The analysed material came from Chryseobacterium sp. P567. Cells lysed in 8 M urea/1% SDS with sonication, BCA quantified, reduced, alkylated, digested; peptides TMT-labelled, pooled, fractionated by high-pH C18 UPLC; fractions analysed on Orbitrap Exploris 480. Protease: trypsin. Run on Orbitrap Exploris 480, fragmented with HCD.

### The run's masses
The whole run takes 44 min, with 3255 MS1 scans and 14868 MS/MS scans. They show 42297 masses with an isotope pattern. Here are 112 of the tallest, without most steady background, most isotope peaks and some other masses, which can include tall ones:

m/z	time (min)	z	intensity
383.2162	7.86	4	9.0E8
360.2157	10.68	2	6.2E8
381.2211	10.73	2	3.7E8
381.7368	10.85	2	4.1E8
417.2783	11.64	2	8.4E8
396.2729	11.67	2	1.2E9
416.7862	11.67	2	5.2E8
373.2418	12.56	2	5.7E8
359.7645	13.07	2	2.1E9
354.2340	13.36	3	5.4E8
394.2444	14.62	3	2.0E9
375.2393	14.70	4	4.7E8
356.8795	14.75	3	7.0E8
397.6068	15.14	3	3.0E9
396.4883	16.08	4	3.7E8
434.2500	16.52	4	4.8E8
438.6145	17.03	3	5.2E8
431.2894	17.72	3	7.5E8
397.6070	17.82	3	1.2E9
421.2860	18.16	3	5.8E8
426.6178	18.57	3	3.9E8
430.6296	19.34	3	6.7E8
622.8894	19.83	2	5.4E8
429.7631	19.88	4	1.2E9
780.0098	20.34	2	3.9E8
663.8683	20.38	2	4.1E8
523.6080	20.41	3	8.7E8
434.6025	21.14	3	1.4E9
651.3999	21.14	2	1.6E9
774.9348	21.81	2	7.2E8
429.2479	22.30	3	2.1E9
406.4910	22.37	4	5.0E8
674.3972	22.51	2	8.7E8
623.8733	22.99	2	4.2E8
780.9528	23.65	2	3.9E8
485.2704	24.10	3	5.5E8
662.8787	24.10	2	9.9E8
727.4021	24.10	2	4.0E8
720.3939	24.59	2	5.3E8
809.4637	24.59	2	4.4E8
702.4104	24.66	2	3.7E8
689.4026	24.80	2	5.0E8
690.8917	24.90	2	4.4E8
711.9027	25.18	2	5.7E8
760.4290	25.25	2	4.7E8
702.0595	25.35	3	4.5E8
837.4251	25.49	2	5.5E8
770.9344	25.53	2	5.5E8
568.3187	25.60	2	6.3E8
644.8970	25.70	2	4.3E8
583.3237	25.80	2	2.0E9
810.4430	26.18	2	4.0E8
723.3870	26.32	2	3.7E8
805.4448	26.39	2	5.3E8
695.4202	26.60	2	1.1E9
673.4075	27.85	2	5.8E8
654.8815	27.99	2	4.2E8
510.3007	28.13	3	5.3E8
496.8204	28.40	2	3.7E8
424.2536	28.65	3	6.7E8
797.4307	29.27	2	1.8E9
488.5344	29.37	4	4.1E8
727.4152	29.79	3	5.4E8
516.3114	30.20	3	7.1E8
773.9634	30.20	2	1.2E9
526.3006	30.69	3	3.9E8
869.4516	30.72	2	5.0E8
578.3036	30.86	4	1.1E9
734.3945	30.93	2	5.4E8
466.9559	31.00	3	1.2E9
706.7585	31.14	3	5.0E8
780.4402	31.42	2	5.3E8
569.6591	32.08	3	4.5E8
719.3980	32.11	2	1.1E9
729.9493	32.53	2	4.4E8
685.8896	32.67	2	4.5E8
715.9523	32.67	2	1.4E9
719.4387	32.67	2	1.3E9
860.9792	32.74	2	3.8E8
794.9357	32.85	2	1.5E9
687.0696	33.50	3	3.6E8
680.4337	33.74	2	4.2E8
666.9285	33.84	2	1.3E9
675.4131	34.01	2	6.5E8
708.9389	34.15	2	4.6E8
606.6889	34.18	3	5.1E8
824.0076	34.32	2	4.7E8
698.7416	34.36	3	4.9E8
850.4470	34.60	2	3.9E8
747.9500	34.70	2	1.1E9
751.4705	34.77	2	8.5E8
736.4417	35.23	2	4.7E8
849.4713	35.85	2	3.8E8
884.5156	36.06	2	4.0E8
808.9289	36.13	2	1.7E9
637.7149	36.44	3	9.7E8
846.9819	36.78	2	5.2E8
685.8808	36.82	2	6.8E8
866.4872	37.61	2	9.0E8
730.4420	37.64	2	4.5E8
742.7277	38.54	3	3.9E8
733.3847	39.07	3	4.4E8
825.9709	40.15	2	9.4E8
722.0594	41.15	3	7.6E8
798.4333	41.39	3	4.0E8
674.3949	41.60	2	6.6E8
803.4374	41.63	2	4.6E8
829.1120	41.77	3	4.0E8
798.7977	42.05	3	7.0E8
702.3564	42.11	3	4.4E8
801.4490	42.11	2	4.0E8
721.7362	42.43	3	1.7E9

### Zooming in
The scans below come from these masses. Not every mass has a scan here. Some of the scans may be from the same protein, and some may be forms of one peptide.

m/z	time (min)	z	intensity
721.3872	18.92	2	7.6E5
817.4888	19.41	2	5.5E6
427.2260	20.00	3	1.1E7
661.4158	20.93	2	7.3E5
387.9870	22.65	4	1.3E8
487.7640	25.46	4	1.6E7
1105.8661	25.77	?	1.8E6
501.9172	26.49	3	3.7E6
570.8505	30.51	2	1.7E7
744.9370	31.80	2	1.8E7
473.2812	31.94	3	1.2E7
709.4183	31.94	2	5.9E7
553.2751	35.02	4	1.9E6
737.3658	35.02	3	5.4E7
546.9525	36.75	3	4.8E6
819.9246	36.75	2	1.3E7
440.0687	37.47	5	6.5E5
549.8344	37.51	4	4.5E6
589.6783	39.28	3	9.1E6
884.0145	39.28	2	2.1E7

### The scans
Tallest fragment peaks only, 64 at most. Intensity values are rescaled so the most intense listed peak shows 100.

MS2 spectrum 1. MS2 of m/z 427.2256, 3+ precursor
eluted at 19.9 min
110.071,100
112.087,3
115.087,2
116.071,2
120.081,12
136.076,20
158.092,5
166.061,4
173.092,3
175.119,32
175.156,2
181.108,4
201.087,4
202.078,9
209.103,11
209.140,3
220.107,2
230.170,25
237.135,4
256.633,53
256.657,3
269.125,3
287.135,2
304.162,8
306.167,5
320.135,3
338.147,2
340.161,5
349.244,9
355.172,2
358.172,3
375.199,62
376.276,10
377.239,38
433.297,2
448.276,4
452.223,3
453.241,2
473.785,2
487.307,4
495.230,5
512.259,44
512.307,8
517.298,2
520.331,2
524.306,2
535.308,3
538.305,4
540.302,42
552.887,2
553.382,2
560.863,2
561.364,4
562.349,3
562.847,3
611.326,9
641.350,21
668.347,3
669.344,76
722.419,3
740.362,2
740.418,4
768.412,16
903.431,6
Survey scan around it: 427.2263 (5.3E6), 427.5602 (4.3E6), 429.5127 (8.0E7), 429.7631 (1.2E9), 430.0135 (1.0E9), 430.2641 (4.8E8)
Interpreted peaks:
175.119  y1
304.162  y2
375.199  y3
512.259  y4
256.633  y4^2+
611.326  y5
306.167  y5^2+
740.362  y6
903.431  y7
452.223  y7^2+
377.239  b1
540.302  b2
669.344  b3
768.412  b4
453.241  b5^2+
158.092  y1-17
287.135  y2-17
358.172  y3-17
495.230  y4-17
349.244  a1
512.307  a2
641.350  a3
740.418  a4
173.092  internal-AE-28
181.108  internal-HA-28
201.087  internal-AE
209.103  internal-HA
209.140  internal-VH-28
237.135  internal-VH
320.135  internal-HAE-18
338.147  internal-HAE
110.071  H immonium
112.087  R-17 immonium
120.081  F immonium
136.076  Y immonium
230.170  whole tag
Hits:
1) [+229.1629]-FYEVHAER | 99%
From: Nucleoside diphosphate kinase (ndk, A0A0N0IW66, Chryseobacterium indologenes)

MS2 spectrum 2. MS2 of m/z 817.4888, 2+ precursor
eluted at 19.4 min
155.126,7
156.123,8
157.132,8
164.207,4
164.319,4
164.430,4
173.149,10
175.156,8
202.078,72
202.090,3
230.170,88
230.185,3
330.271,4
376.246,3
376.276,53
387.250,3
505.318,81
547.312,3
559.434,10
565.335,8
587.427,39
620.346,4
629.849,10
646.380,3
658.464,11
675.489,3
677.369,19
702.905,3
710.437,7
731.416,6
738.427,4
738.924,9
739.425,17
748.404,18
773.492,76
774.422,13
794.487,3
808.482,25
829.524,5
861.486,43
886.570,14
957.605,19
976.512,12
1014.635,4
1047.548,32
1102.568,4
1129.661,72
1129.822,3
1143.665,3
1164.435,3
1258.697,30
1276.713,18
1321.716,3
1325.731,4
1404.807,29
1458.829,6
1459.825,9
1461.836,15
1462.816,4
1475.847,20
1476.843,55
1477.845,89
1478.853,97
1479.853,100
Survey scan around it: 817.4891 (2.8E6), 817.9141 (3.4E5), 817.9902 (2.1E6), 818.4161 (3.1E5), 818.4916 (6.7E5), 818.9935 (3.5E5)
Interpreted peaks:
376.276  y1
505.318  y2
620.346  y3
861.486  y6
976.512  y7
1047.548  y8
587.427  b1
658.464  b2
773.492  b3
1014.635  b6
1129.661  b7
565.335  b7^2+
1258.697  b8
629.849  b8^2+
559.434  a1
808.482  prec-18^2+
230.170  whole tag
Hits:
1) [+229.1629]-K[+229.1629]ADAGIDEK[+229.1629] | 40%
2) [+229.1629]-K[+229.1629]ADDLQEK[+229.1629] | 10%
3) other | 50%

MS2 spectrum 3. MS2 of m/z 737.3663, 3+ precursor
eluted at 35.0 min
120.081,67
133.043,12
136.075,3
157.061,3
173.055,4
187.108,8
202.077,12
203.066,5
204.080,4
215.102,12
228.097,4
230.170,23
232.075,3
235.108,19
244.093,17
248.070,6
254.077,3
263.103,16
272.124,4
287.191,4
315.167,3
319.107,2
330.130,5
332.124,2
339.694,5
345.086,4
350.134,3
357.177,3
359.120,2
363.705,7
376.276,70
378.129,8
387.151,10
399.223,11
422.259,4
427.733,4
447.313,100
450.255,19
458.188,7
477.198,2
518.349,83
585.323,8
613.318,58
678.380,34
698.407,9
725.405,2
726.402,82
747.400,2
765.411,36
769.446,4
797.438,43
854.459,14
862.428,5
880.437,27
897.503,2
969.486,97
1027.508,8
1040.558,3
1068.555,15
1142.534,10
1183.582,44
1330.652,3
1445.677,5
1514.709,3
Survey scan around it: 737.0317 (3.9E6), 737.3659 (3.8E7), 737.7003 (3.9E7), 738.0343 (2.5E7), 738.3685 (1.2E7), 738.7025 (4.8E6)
Interpreted peaks:
376.276  y1
447.313  y2
518.349  y3
678.380  y4
339.694  y4^2+
765.411  y5
880.437  y6
1027.508  y7
1142.534  y8
287.191  b1
450.255  b2
613.318  b3
726.402  b4
797.438  b5
854.459  b6
969.486  b7
1068.555  b8
1183.582  b9
1330.652  b10
1445.677  b11
747.400  y5-18
862.428  y6-18
1514.709  b12-18
422.259  a2
585.323  a3
698.407  a4
769.446  a5
1040.558  a8
173.055  internal-GD
187.108  internal-DV-28
203.066  internal-DS
204.080  internal-C[+57.0215]A-28
215.102  internal-DV
232.075  internal-C[+57.0215]A
235.108  internal-DF-28
244.093  internal-AGD
248.070  internal-SC[+57.0215]
263.103  internal-DF
272.124  internal-GDV
319.107  internal-SC[+57.0215]A
330.130  internal-DVD
332.124  internal-FDS-18
350.134  internal-FDS
357.177  internal-LAGD
378.129  internal-DFD
387.151  internal-GDVD
477.198  internal-DVDF
120.081  F immonium
133.043  C(cam) immonium
136.075  Y immonium
230.170  whole tag
Hits:
1) [+229.1629]-GYYLAGDVDFDSC[+57.0215]AAK[+229.1629] | 99%
From: Bifunctional protein FolD (folD, A0A1N7PNH1, Chryseobacterium gambrini)

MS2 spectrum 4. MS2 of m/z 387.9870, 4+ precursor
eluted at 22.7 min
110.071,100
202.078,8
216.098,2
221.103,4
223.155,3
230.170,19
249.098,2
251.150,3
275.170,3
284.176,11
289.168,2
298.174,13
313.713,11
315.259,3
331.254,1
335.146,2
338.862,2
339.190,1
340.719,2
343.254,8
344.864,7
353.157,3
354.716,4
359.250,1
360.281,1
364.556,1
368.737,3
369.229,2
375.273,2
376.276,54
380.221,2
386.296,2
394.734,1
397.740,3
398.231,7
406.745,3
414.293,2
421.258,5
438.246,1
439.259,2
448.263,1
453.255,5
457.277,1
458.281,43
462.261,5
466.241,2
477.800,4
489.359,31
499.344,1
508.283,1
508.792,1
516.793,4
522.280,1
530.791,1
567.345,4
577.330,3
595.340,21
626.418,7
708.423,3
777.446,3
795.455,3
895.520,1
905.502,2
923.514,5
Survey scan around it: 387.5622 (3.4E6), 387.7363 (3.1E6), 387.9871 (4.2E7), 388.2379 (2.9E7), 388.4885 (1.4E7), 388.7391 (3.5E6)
Interpreted peaks:
376.276  y1
489.359  y2
626.418  y3
313.713  y3^2+
421.258  y5^2+
477.800  y6^2+
364.556  y7^3+
343.254  b1
458.281  b2
595.340  b3
298.174  b3^2+
708.423  b4
354.716  b4^2+
795.455  b5
398.231  b5^2+
923.514  b6
462.261  b6^2+
530.791  b7^2+
359.250  y1-17
369.229  y4-17^2+
577.330  b3-18
289.168  b3-18^2+
777.446  b5-18
905.502  b6-18
453.255  b6-18^2+
522.280  b7-17^2+
315.259  a1
567.345  a3
895.520  a6
216.098  internal-SQ
223.155  internal-HL-28
251.150  internal-HL
335.146  internal-SQH-18
353.157  internal-SQH
466.241  internal-HLSQ
110.071  H immonium
230.170  whole tag
Hits:
1) [+229.1629]-IN[+0.9840]HLSQHLK[+229.1629] | 99%
From: Small ribosomal subunit protein uS15 (rpsO, A0A411DQR4, Chryseobacterium indologenes)

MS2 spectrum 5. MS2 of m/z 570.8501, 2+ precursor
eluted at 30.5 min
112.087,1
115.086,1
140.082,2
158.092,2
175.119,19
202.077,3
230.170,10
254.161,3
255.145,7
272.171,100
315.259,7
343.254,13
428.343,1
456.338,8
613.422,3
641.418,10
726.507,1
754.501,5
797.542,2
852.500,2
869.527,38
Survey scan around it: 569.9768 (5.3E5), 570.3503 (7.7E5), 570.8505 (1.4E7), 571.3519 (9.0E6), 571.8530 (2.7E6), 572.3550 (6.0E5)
Interpreted peaks:
175.119  y1
272.171  y2
343.254  b1
456.338  b2
641.418  b4
754.501  b5
869.527  b6
158.092  y1-17
254.161  y2-18
255.145  y2-17
852.500  b6-17
315.259  a1
428.343  a2
613.422  a4
726.507  a5
112.087  R-17 immonium
230.170  whole tag
Hits:
1) [+229.1629]-IINAIDPR | 99%
From: Bifunctional protein FolD (folD, A0A1N7PNH1, Chryseobacterium gambrini)

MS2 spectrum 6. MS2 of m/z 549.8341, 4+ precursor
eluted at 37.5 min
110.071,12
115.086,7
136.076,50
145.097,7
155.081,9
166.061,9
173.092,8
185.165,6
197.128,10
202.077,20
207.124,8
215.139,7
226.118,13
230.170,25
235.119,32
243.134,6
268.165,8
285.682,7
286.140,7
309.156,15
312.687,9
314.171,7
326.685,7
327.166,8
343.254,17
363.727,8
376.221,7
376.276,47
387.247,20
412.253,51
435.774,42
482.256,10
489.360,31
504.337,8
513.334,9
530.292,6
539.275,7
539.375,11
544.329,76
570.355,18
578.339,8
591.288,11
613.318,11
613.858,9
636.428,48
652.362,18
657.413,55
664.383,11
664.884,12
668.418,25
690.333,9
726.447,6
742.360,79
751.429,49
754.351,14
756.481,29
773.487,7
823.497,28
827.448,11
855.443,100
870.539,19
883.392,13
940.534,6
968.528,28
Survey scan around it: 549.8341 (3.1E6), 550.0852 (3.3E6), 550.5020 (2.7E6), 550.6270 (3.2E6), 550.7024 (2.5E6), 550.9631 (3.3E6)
Interpreted peaks:
376.276  y1
489.360  y2
636.428  y3
773.487  y4
387.247  y4^2+
870.539  y5
435.774  y5^2+
578.339  y8^2+
613.858  y9^2+
664.383  y10^2+
544.329  b3
657.413  b4
756.481  b5
286.140  internal-LGD
110.071  H immonium
230.170  whole tag
664.884  y10^2+ 13C
Hits:
1) K[+229.1629]ADIVITALGDPHFLK[+229.1629] | 98%
From: Bifunctional protein FolD (folD, A0A1N7PNH1, Chryseobacterium gambrini)

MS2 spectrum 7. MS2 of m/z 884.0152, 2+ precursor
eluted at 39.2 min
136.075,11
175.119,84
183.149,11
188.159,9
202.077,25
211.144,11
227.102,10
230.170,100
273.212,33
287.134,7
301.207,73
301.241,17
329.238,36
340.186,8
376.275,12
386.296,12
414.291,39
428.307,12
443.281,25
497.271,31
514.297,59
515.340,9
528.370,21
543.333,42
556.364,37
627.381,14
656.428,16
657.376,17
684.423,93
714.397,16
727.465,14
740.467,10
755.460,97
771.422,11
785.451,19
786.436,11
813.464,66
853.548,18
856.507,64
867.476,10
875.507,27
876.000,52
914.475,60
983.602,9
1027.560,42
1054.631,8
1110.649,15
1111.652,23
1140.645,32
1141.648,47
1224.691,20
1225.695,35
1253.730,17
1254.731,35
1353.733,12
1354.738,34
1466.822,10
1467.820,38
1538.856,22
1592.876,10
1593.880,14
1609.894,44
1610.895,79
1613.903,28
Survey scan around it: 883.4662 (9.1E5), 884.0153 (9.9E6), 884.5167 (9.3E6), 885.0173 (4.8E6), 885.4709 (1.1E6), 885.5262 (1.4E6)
Interpreted peaks:
175.119  y1
514.297  y4
627.381  y5
740.467  y6
853.548  y7
1110.649  y10
1224.691  y11
1353.733  y12
1466.822  y13
301.207  b1
414.291  b2
543.333  b3
657.376  b4
714.397  b5
914.475  b7
1027.560  b8
1140.645  b9
1253.730  b10
287.134  y2-17
497.271  y4-17
273.212  a1
386.296  a2
515.340  a3
875.507  prec-17^2+
340.186  internal-PLE
230.170  whole tag
Hits:
1) [+229.1629]-ALENGAEIIIPLER | 99%
From: Aldehyde dehydrogenase family protein (EG352_12460, A0AAD0YX26, Chryseobacterium indologenes)

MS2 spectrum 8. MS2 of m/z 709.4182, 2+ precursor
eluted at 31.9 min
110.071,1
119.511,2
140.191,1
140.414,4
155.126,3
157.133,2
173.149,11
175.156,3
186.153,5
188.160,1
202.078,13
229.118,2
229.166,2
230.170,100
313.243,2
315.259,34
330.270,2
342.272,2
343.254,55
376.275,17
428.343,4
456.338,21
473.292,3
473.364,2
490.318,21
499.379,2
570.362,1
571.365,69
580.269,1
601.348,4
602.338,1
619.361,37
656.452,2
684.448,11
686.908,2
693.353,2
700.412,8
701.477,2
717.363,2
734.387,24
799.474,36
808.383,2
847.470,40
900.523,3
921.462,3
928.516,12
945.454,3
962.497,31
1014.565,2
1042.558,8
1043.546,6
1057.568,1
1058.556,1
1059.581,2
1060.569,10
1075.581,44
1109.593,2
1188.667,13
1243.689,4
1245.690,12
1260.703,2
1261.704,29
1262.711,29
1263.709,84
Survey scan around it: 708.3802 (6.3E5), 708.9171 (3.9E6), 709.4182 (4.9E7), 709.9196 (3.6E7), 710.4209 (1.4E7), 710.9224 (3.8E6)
Interpreted peaks:
376.275  y1
490.318  y2
619.361  y3
734.387  y4
847.470  y5
962.497  y6
1075.581  y7
343.254  b1
456.338  b2
571.365  b3
684.448  b4
799.474  b5
928.516  b6
1042.558  b7
473.292  y2-17
601.348  y3-18
602.338  y3-17
717.363  y4-17
1057.568  y7-18
1058.556  y7-17
315.259  a1
428.343  a2
656.452  a4
900.523  a6
1014.565  a7
700.412  prec-18^2+
229.118  internal-ID
230.170  whole tag
Hits:
1) [+229.1629]-IIDIDENK[+229.1629] | 99%
From: Xaa-Pro aminopeptidase (EG352_03690, A0AAD0YQE6, Chryseobacterium indologenes)

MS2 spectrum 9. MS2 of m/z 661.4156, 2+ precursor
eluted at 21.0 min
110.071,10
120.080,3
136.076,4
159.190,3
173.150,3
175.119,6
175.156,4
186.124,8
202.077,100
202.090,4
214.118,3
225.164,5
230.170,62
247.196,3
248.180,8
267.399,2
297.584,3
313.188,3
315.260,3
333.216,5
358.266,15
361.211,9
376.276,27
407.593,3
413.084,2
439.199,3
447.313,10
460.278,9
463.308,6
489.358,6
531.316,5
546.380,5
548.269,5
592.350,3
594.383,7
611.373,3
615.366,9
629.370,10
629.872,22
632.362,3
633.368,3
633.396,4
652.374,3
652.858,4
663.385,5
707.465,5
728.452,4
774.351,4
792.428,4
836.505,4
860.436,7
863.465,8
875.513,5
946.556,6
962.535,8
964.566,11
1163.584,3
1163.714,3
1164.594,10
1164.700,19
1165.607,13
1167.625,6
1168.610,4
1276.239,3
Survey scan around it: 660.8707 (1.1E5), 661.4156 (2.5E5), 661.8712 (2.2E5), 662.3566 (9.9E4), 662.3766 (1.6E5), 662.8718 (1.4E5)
Interpreted peaks:
376.276  y1
447.313  y2
594.383  y3
707.465  y4
836.505  y5
964.566  y6
615.366  b3
728.452  b4
875.513  b5
946.556  b6
358.266  y1-18
120.080  F immonium
230.170  whole tag
Hits:
1) K[+229.1629]QEIFAK[+229.1629] | 55%
2) [+229.1629]-KQEIFAK[+229.1629] | 35%
The doubt is over which residue is modified.
From: Small ribosomal subunit protein uS15 (rpsO, A0A411DQR4, Chryseobacterium indologenes)

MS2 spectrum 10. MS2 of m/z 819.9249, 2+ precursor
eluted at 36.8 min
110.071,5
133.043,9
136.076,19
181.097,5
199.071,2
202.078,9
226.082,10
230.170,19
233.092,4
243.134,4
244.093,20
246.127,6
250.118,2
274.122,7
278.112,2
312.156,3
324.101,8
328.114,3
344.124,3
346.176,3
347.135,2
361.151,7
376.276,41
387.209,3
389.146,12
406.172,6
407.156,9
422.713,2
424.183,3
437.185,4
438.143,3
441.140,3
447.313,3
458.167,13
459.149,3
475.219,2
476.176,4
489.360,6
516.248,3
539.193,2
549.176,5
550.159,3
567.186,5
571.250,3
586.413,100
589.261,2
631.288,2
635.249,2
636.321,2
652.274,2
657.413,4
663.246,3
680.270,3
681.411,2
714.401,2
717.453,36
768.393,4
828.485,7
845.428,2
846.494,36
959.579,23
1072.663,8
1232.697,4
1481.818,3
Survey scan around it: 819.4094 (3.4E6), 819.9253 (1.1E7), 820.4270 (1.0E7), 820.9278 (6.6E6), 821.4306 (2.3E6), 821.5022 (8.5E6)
Interpreted peaks:
376.276  y1
489.360  y2
586.413  y3
717.453  y4
846.494  y5
959.579  y6
1072.663  y7
1232.697  y8
244.093  b2
407.156  b3
567.186  b4
680.270  b5
828.485  y5-18
226.082  b2-18
389.146  b3-18
549.176  b4-18
550.159  b4-17
663.246  b5-17
539.193  a4
652.274  a5
243.134  internal-IE
246.127  internal-C[+57.0215]L-28
250.118  internal-NY-28
274.122  internal-C[+57.0215]L
278.112  internal-NY
324.101  internal-YC[+57.0215]
387.209  internal-C[+57.0215]LI
437.185  internal-YC[+57.0215]L
438.143  internal-NYC[+57.0215]
516.248  internal-C[+57.0215]LIE
133.043  C(cam) immonium
136.076  Y immonium
230.170  whole tag
Hits:
1) ENYC[+57.0215]LIEMPIK[+229.1629] | 99%
From: Hotdog fold thioesterase (EU348_20065, A0A411DSL5, Chryseobacterium indologenes)

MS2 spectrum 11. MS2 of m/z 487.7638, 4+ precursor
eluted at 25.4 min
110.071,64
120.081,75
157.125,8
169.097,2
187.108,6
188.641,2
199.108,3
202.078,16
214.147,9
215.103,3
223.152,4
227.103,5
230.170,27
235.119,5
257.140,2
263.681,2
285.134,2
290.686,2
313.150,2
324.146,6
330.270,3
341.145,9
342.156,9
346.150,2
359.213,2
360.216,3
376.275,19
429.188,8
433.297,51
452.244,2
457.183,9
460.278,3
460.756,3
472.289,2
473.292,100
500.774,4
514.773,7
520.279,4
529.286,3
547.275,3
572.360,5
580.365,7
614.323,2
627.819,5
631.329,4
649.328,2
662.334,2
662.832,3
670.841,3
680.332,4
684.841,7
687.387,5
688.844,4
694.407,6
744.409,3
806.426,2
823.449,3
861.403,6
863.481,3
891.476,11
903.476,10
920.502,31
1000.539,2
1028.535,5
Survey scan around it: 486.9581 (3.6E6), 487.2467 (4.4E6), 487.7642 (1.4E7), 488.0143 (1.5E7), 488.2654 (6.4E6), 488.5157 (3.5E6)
Interpreted peaks:
376.275  y1
188.641  y1^2+
433.297  y2
580.365  y3
290.686  y3^2+
694.407  y4
823.449  y5
920.502  y6
460.756  y6^2+
529.286  y7^2+
631.329  y9^2+
688.844  y10^2+
473.292  b2
572.360  b3
687.387  b4
744.409  b5
891.476  b6
1028.535  b7
514.773  b7^2+
627.819  b9^2+
684.841  b10^2+
806.426  y5-17
903.476  y6-17
452.244  y6-17^2+
520.279  y7-18^2+
680.332  y10-17^2+
330.270  a1
863.481  a6
1000.539  a7
187.108  internal-DV-28
199.108  internal-PE-28
215.103  internal-DV
227.103  internal-PE
235.119  internal-HP
257.140  internal-FH-28
285.134  internal-FH
341.145  internal-PEN
342.156  internal-GFH
457.183  internal-DGFH
110.071  H immonium
120.081  F immonium
230.170  whole tag
Hits:
1) K[+229.1629]DVDGFHPENFGK[+229.1629] | 98%
From: Bifunctional protein FolD (folD, A0A1N7PNH1, Chryseobacterium gambrini)

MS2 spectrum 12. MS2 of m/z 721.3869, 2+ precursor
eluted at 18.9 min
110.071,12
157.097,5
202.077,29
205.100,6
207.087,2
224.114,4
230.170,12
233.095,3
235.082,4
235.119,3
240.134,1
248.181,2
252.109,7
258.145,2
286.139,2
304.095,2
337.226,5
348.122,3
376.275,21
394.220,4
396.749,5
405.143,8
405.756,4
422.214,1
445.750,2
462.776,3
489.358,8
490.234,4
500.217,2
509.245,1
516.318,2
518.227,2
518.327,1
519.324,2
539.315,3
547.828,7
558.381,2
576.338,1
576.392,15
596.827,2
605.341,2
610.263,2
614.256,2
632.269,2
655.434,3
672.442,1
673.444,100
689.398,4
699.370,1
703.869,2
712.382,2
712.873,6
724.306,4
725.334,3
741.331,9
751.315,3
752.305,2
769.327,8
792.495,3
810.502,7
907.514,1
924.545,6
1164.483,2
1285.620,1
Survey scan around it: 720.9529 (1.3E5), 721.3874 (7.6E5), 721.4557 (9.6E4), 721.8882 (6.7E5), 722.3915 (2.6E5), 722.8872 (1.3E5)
Interpreted peaks:
376.275  y1
489.358  y2
576.392  y3
673.444  y4
810.502  y5
405.756  y5^2+
924.545  y6
462.776  y6^2+
547.828  y8^2+
605.341  y9^2+
233.095  b2
348.122  b3
405.143  b4
518.227  b5
632.269  b6
769.327  b7
558.381  y3-18
655.434  y4-18
792.495  y5-18
396.749  y5-18^2+
907.514  y6-17
539.315  y8-17^2+
596.827  y9-17^2+
500.217  b5-18
614.256  b6-18
751.315  b7-18
752.305  b7-17
205.100  a2
490.234  a5
741.331  a7
712.382  prec-18^2+
712.873  prec-17^2+
224.114  internal-NH-28
235.119  internal-HP
252.109  internal-NH
286.139  internal-DGI
304.095  internal-MDG
422.214  internal-GINH
110.071  H immonium
230.170  whole tag
Hits:
1) TMDGINHPSIK[+229.1629] | 99%
From: Peptidylprolyl isomerase (EU348_21290, A0A411DT60, Chryseobacterium indologenes)

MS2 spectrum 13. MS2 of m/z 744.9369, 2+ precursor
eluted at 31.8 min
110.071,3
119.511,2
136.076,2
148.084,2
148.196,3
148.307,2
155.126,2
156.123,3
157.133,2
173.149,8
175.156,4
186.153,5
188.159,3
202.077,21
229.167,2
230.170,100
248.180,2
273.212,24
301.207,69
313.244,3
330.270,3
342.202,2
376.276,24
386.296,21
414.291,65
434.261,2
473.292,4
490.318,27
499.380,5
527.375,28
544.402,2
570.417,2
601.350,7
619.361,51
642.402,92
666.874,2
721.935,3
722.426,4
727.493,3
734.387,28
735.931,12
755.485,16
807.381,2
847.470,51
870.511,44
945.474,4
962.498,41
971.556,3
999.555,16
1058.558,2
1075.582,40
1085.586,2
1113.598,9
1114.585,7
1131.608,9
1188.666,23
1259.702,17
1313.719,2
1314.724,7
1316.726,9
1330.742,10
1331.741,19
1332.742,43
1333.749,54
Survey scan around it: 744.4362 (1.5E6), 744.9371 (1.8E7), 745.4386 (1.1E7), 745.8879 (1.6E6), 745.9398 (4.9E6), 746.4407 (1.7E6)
Against scan 8, this peptide measures about 71.04 Da heavier. Shared peaks include scan 8's y1, y2, y3, y4, y5, y6 and y7. Shifted by that mass: that scan's b1 to 414.291 (b2 here), b2 to 527.375 (b3 here), b3 to 642.402 (b4 here), b4 to 755.485 (b5 here), b5 to 870.511 (b6 here).
Interpreted peaks:
376.276  y1
490.318  y2
619.361  y3
734.387  y4
847.470  y5
962.498  y6
1075.582  y7
1188.666  y8
301.207  b1
414.291  b2
527.375  b3
642.402  b4
755.485  b5
870.511  b6
999.555  b7
1113.598  b8
473.292  y2-17
601.350  y3-18
945.474  y6-17
1058.558  y7-17
273.212  a1
386.296  a2
499.380  a3
727.493  a5
971.556  a7
735.931  prec-18^2+
342.202  internal-IID
230.170  whole tag
Hits:
1) [+229.1629]-AIIDIDENK[+229.1629] | 99%
From: Xaa-Pro aminopeptidase (EG352_03690, A0AAD0YQE6, Chryseobacterium indologenes)

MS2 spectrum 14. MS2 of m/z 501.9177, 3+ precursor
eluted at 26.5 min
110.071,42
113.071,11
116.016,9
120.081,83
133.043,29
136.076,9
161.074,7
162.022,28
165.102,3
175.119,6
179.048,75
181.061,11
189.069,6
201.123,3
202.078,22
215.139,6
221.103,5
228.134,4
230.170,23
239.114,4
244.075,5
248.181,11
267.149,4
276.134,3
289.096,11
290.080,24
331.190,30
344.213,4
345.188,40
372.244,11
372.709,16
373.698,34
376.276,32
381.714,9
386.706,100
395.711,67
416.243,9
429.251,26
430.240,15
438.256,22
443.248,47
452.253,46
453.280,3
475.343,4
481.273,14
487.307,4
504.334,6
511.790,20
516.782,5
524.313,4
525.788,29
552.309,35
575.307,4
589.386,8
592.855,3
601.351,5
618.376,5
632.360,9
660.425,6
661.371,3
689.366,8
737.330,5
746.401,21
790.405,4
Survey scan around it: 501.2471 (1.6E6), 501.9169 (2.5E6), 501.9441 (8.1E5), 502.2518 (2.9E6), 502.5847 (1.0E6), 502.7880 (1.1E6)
Interpreted peaks:
179.048  y1
344.213  b1
481.273  b2
552.309  b3
689.366  b4
345.188  b4^2+
395.711  b5^2+
452.253  b6^2+
525.788  b7^2+
289.096  y2-18
290.080  y2-17
386.706  b5-18^2+
443.248  b6-18^2+
516.782  b7-18^2+
453.280  a2
524.313  a3
661.371  a4
215.139  internal-TL
221.103  internal-HT-18
239.114  internal-HT
276.134  internal-FQ
110.071  H immonium
120.081  F immonium
133.043  C(cam) immonium
230.170  whole tag
Hits:
1) [+229.1629]-NHAHTLFFQC[+57.0215] | 99%
From: Xaa-Pro aminopeptidase (EG352_03690, A0AAD0YQE6, Chryseobacterium indologenes)

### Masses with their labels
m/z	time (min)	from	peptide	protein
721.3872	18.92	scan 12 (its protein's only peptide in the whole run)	TMDGINHPSIK[+229.1629]	Peptidylprolyl isomerase (A0A411DT60) (rests on one peptide)
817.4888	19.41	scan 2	[+229.1629]-K[+229.1629]ADAGIDEK[+229.1629] (only a guess)	-
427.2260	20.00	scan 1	[+229.1629]-FYEVHAER	ndk
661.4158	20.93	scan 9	K[+229.1629]QEIFAK[+229.1629] (site uncertain)	rpsO
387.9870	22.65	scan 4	[+229.1629]-IN[+0.9840]HLSQHLK[+229.1629]	rpsO
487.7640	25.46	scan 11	K[+229.1629]DVDGFHPENFGK[+229.1629]	folD
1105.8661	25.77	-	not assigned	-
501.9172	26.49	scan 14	[+229.1629]-NHAHTLFFQC[+57.0215]	Xaa-Pro aminopeptidase (A0AAD0YQE6)
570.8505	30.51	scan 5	[+229.1629]-IINAIDPR	folD
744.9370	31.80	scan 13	[+229.1629]-AIIDIDENK[+229.1629]	Xaa-Pro aminopeptidase (A0AAD0YQE6)
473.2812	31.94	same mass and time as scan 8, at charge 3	[+229.1629]-IIDIDENK[+229.1629]	Xaa-Pro aminopeptidase (A0AAD0YQE6)
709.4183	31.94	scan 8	[+229.1629]-IIDIDENK[+229.1629]	Xaa-Pro aminopeptidase (A0AAD0YQE6)
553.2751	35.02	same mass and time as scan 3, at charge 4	[+229.1629]-GYYLAGDVDFDSC[+57.0215]AAK[+229.1629]	folD
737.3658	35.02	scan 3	[+229.1629]-GYYLAGDVDFDSC[+57.0215]AAK[+229.1629]	folD
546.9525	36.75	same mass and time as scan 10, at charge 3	ENYC[+57.0215]LIEMPIK[+229.1629]	Hotdog fold thioesterase (A0A411DSL5)
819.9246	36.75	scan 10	ENYC[+57.0215]LIEMPIK[+229.1629]	Hotdog fold thioesterase (A0A411DSL5)
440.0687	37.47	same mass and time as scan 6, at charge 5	K[+229.1629]ADIVITALGDPHFLK[+229.1629]	folD
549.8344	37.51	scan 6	K[+229.1629]ADIVITALGDPHFLK[+229.1629]	folD
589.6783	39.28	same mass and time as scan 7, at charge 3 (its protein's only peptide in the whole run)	[+229.1629]-ALENGAEIIIPLER	Aldehyde dehydrogenase family protein (A0AAD0YX26) (rests on one peptide)
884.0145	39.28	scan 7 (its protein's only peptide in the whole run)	[+229.1629]-ALENGAEIIIPLER	Aldehyde dehydrogenase family protein (A0AAD0YX26) (rests on one peptide)

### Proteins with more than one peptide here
- Scans 3, 5, 6 and 11: 4 peptides of Bifunctional protein FolD (folD, A0A1N7PNH1, Chryseobacterium gambrini). These scans cover residues 109-129, 205-220 and 245-260 of its 294 residues.
- Scans 4 and 9: 2 peptides of Small ribosomal subunit protein uS15 (rpsO, A0A411DQR4, Chryseobacterium indologenes). These scans cover residues 8-14 and 36-44 of its 89 residues.
- Scans 8, 13 and 14: 3 peptides of Xaa-Pro aminopeptidase (EG352_03690, A0AAD0YQE6, Chryseobacterium indologenes). These scans cover residues 61-69 and 328-337 of its 467 residues.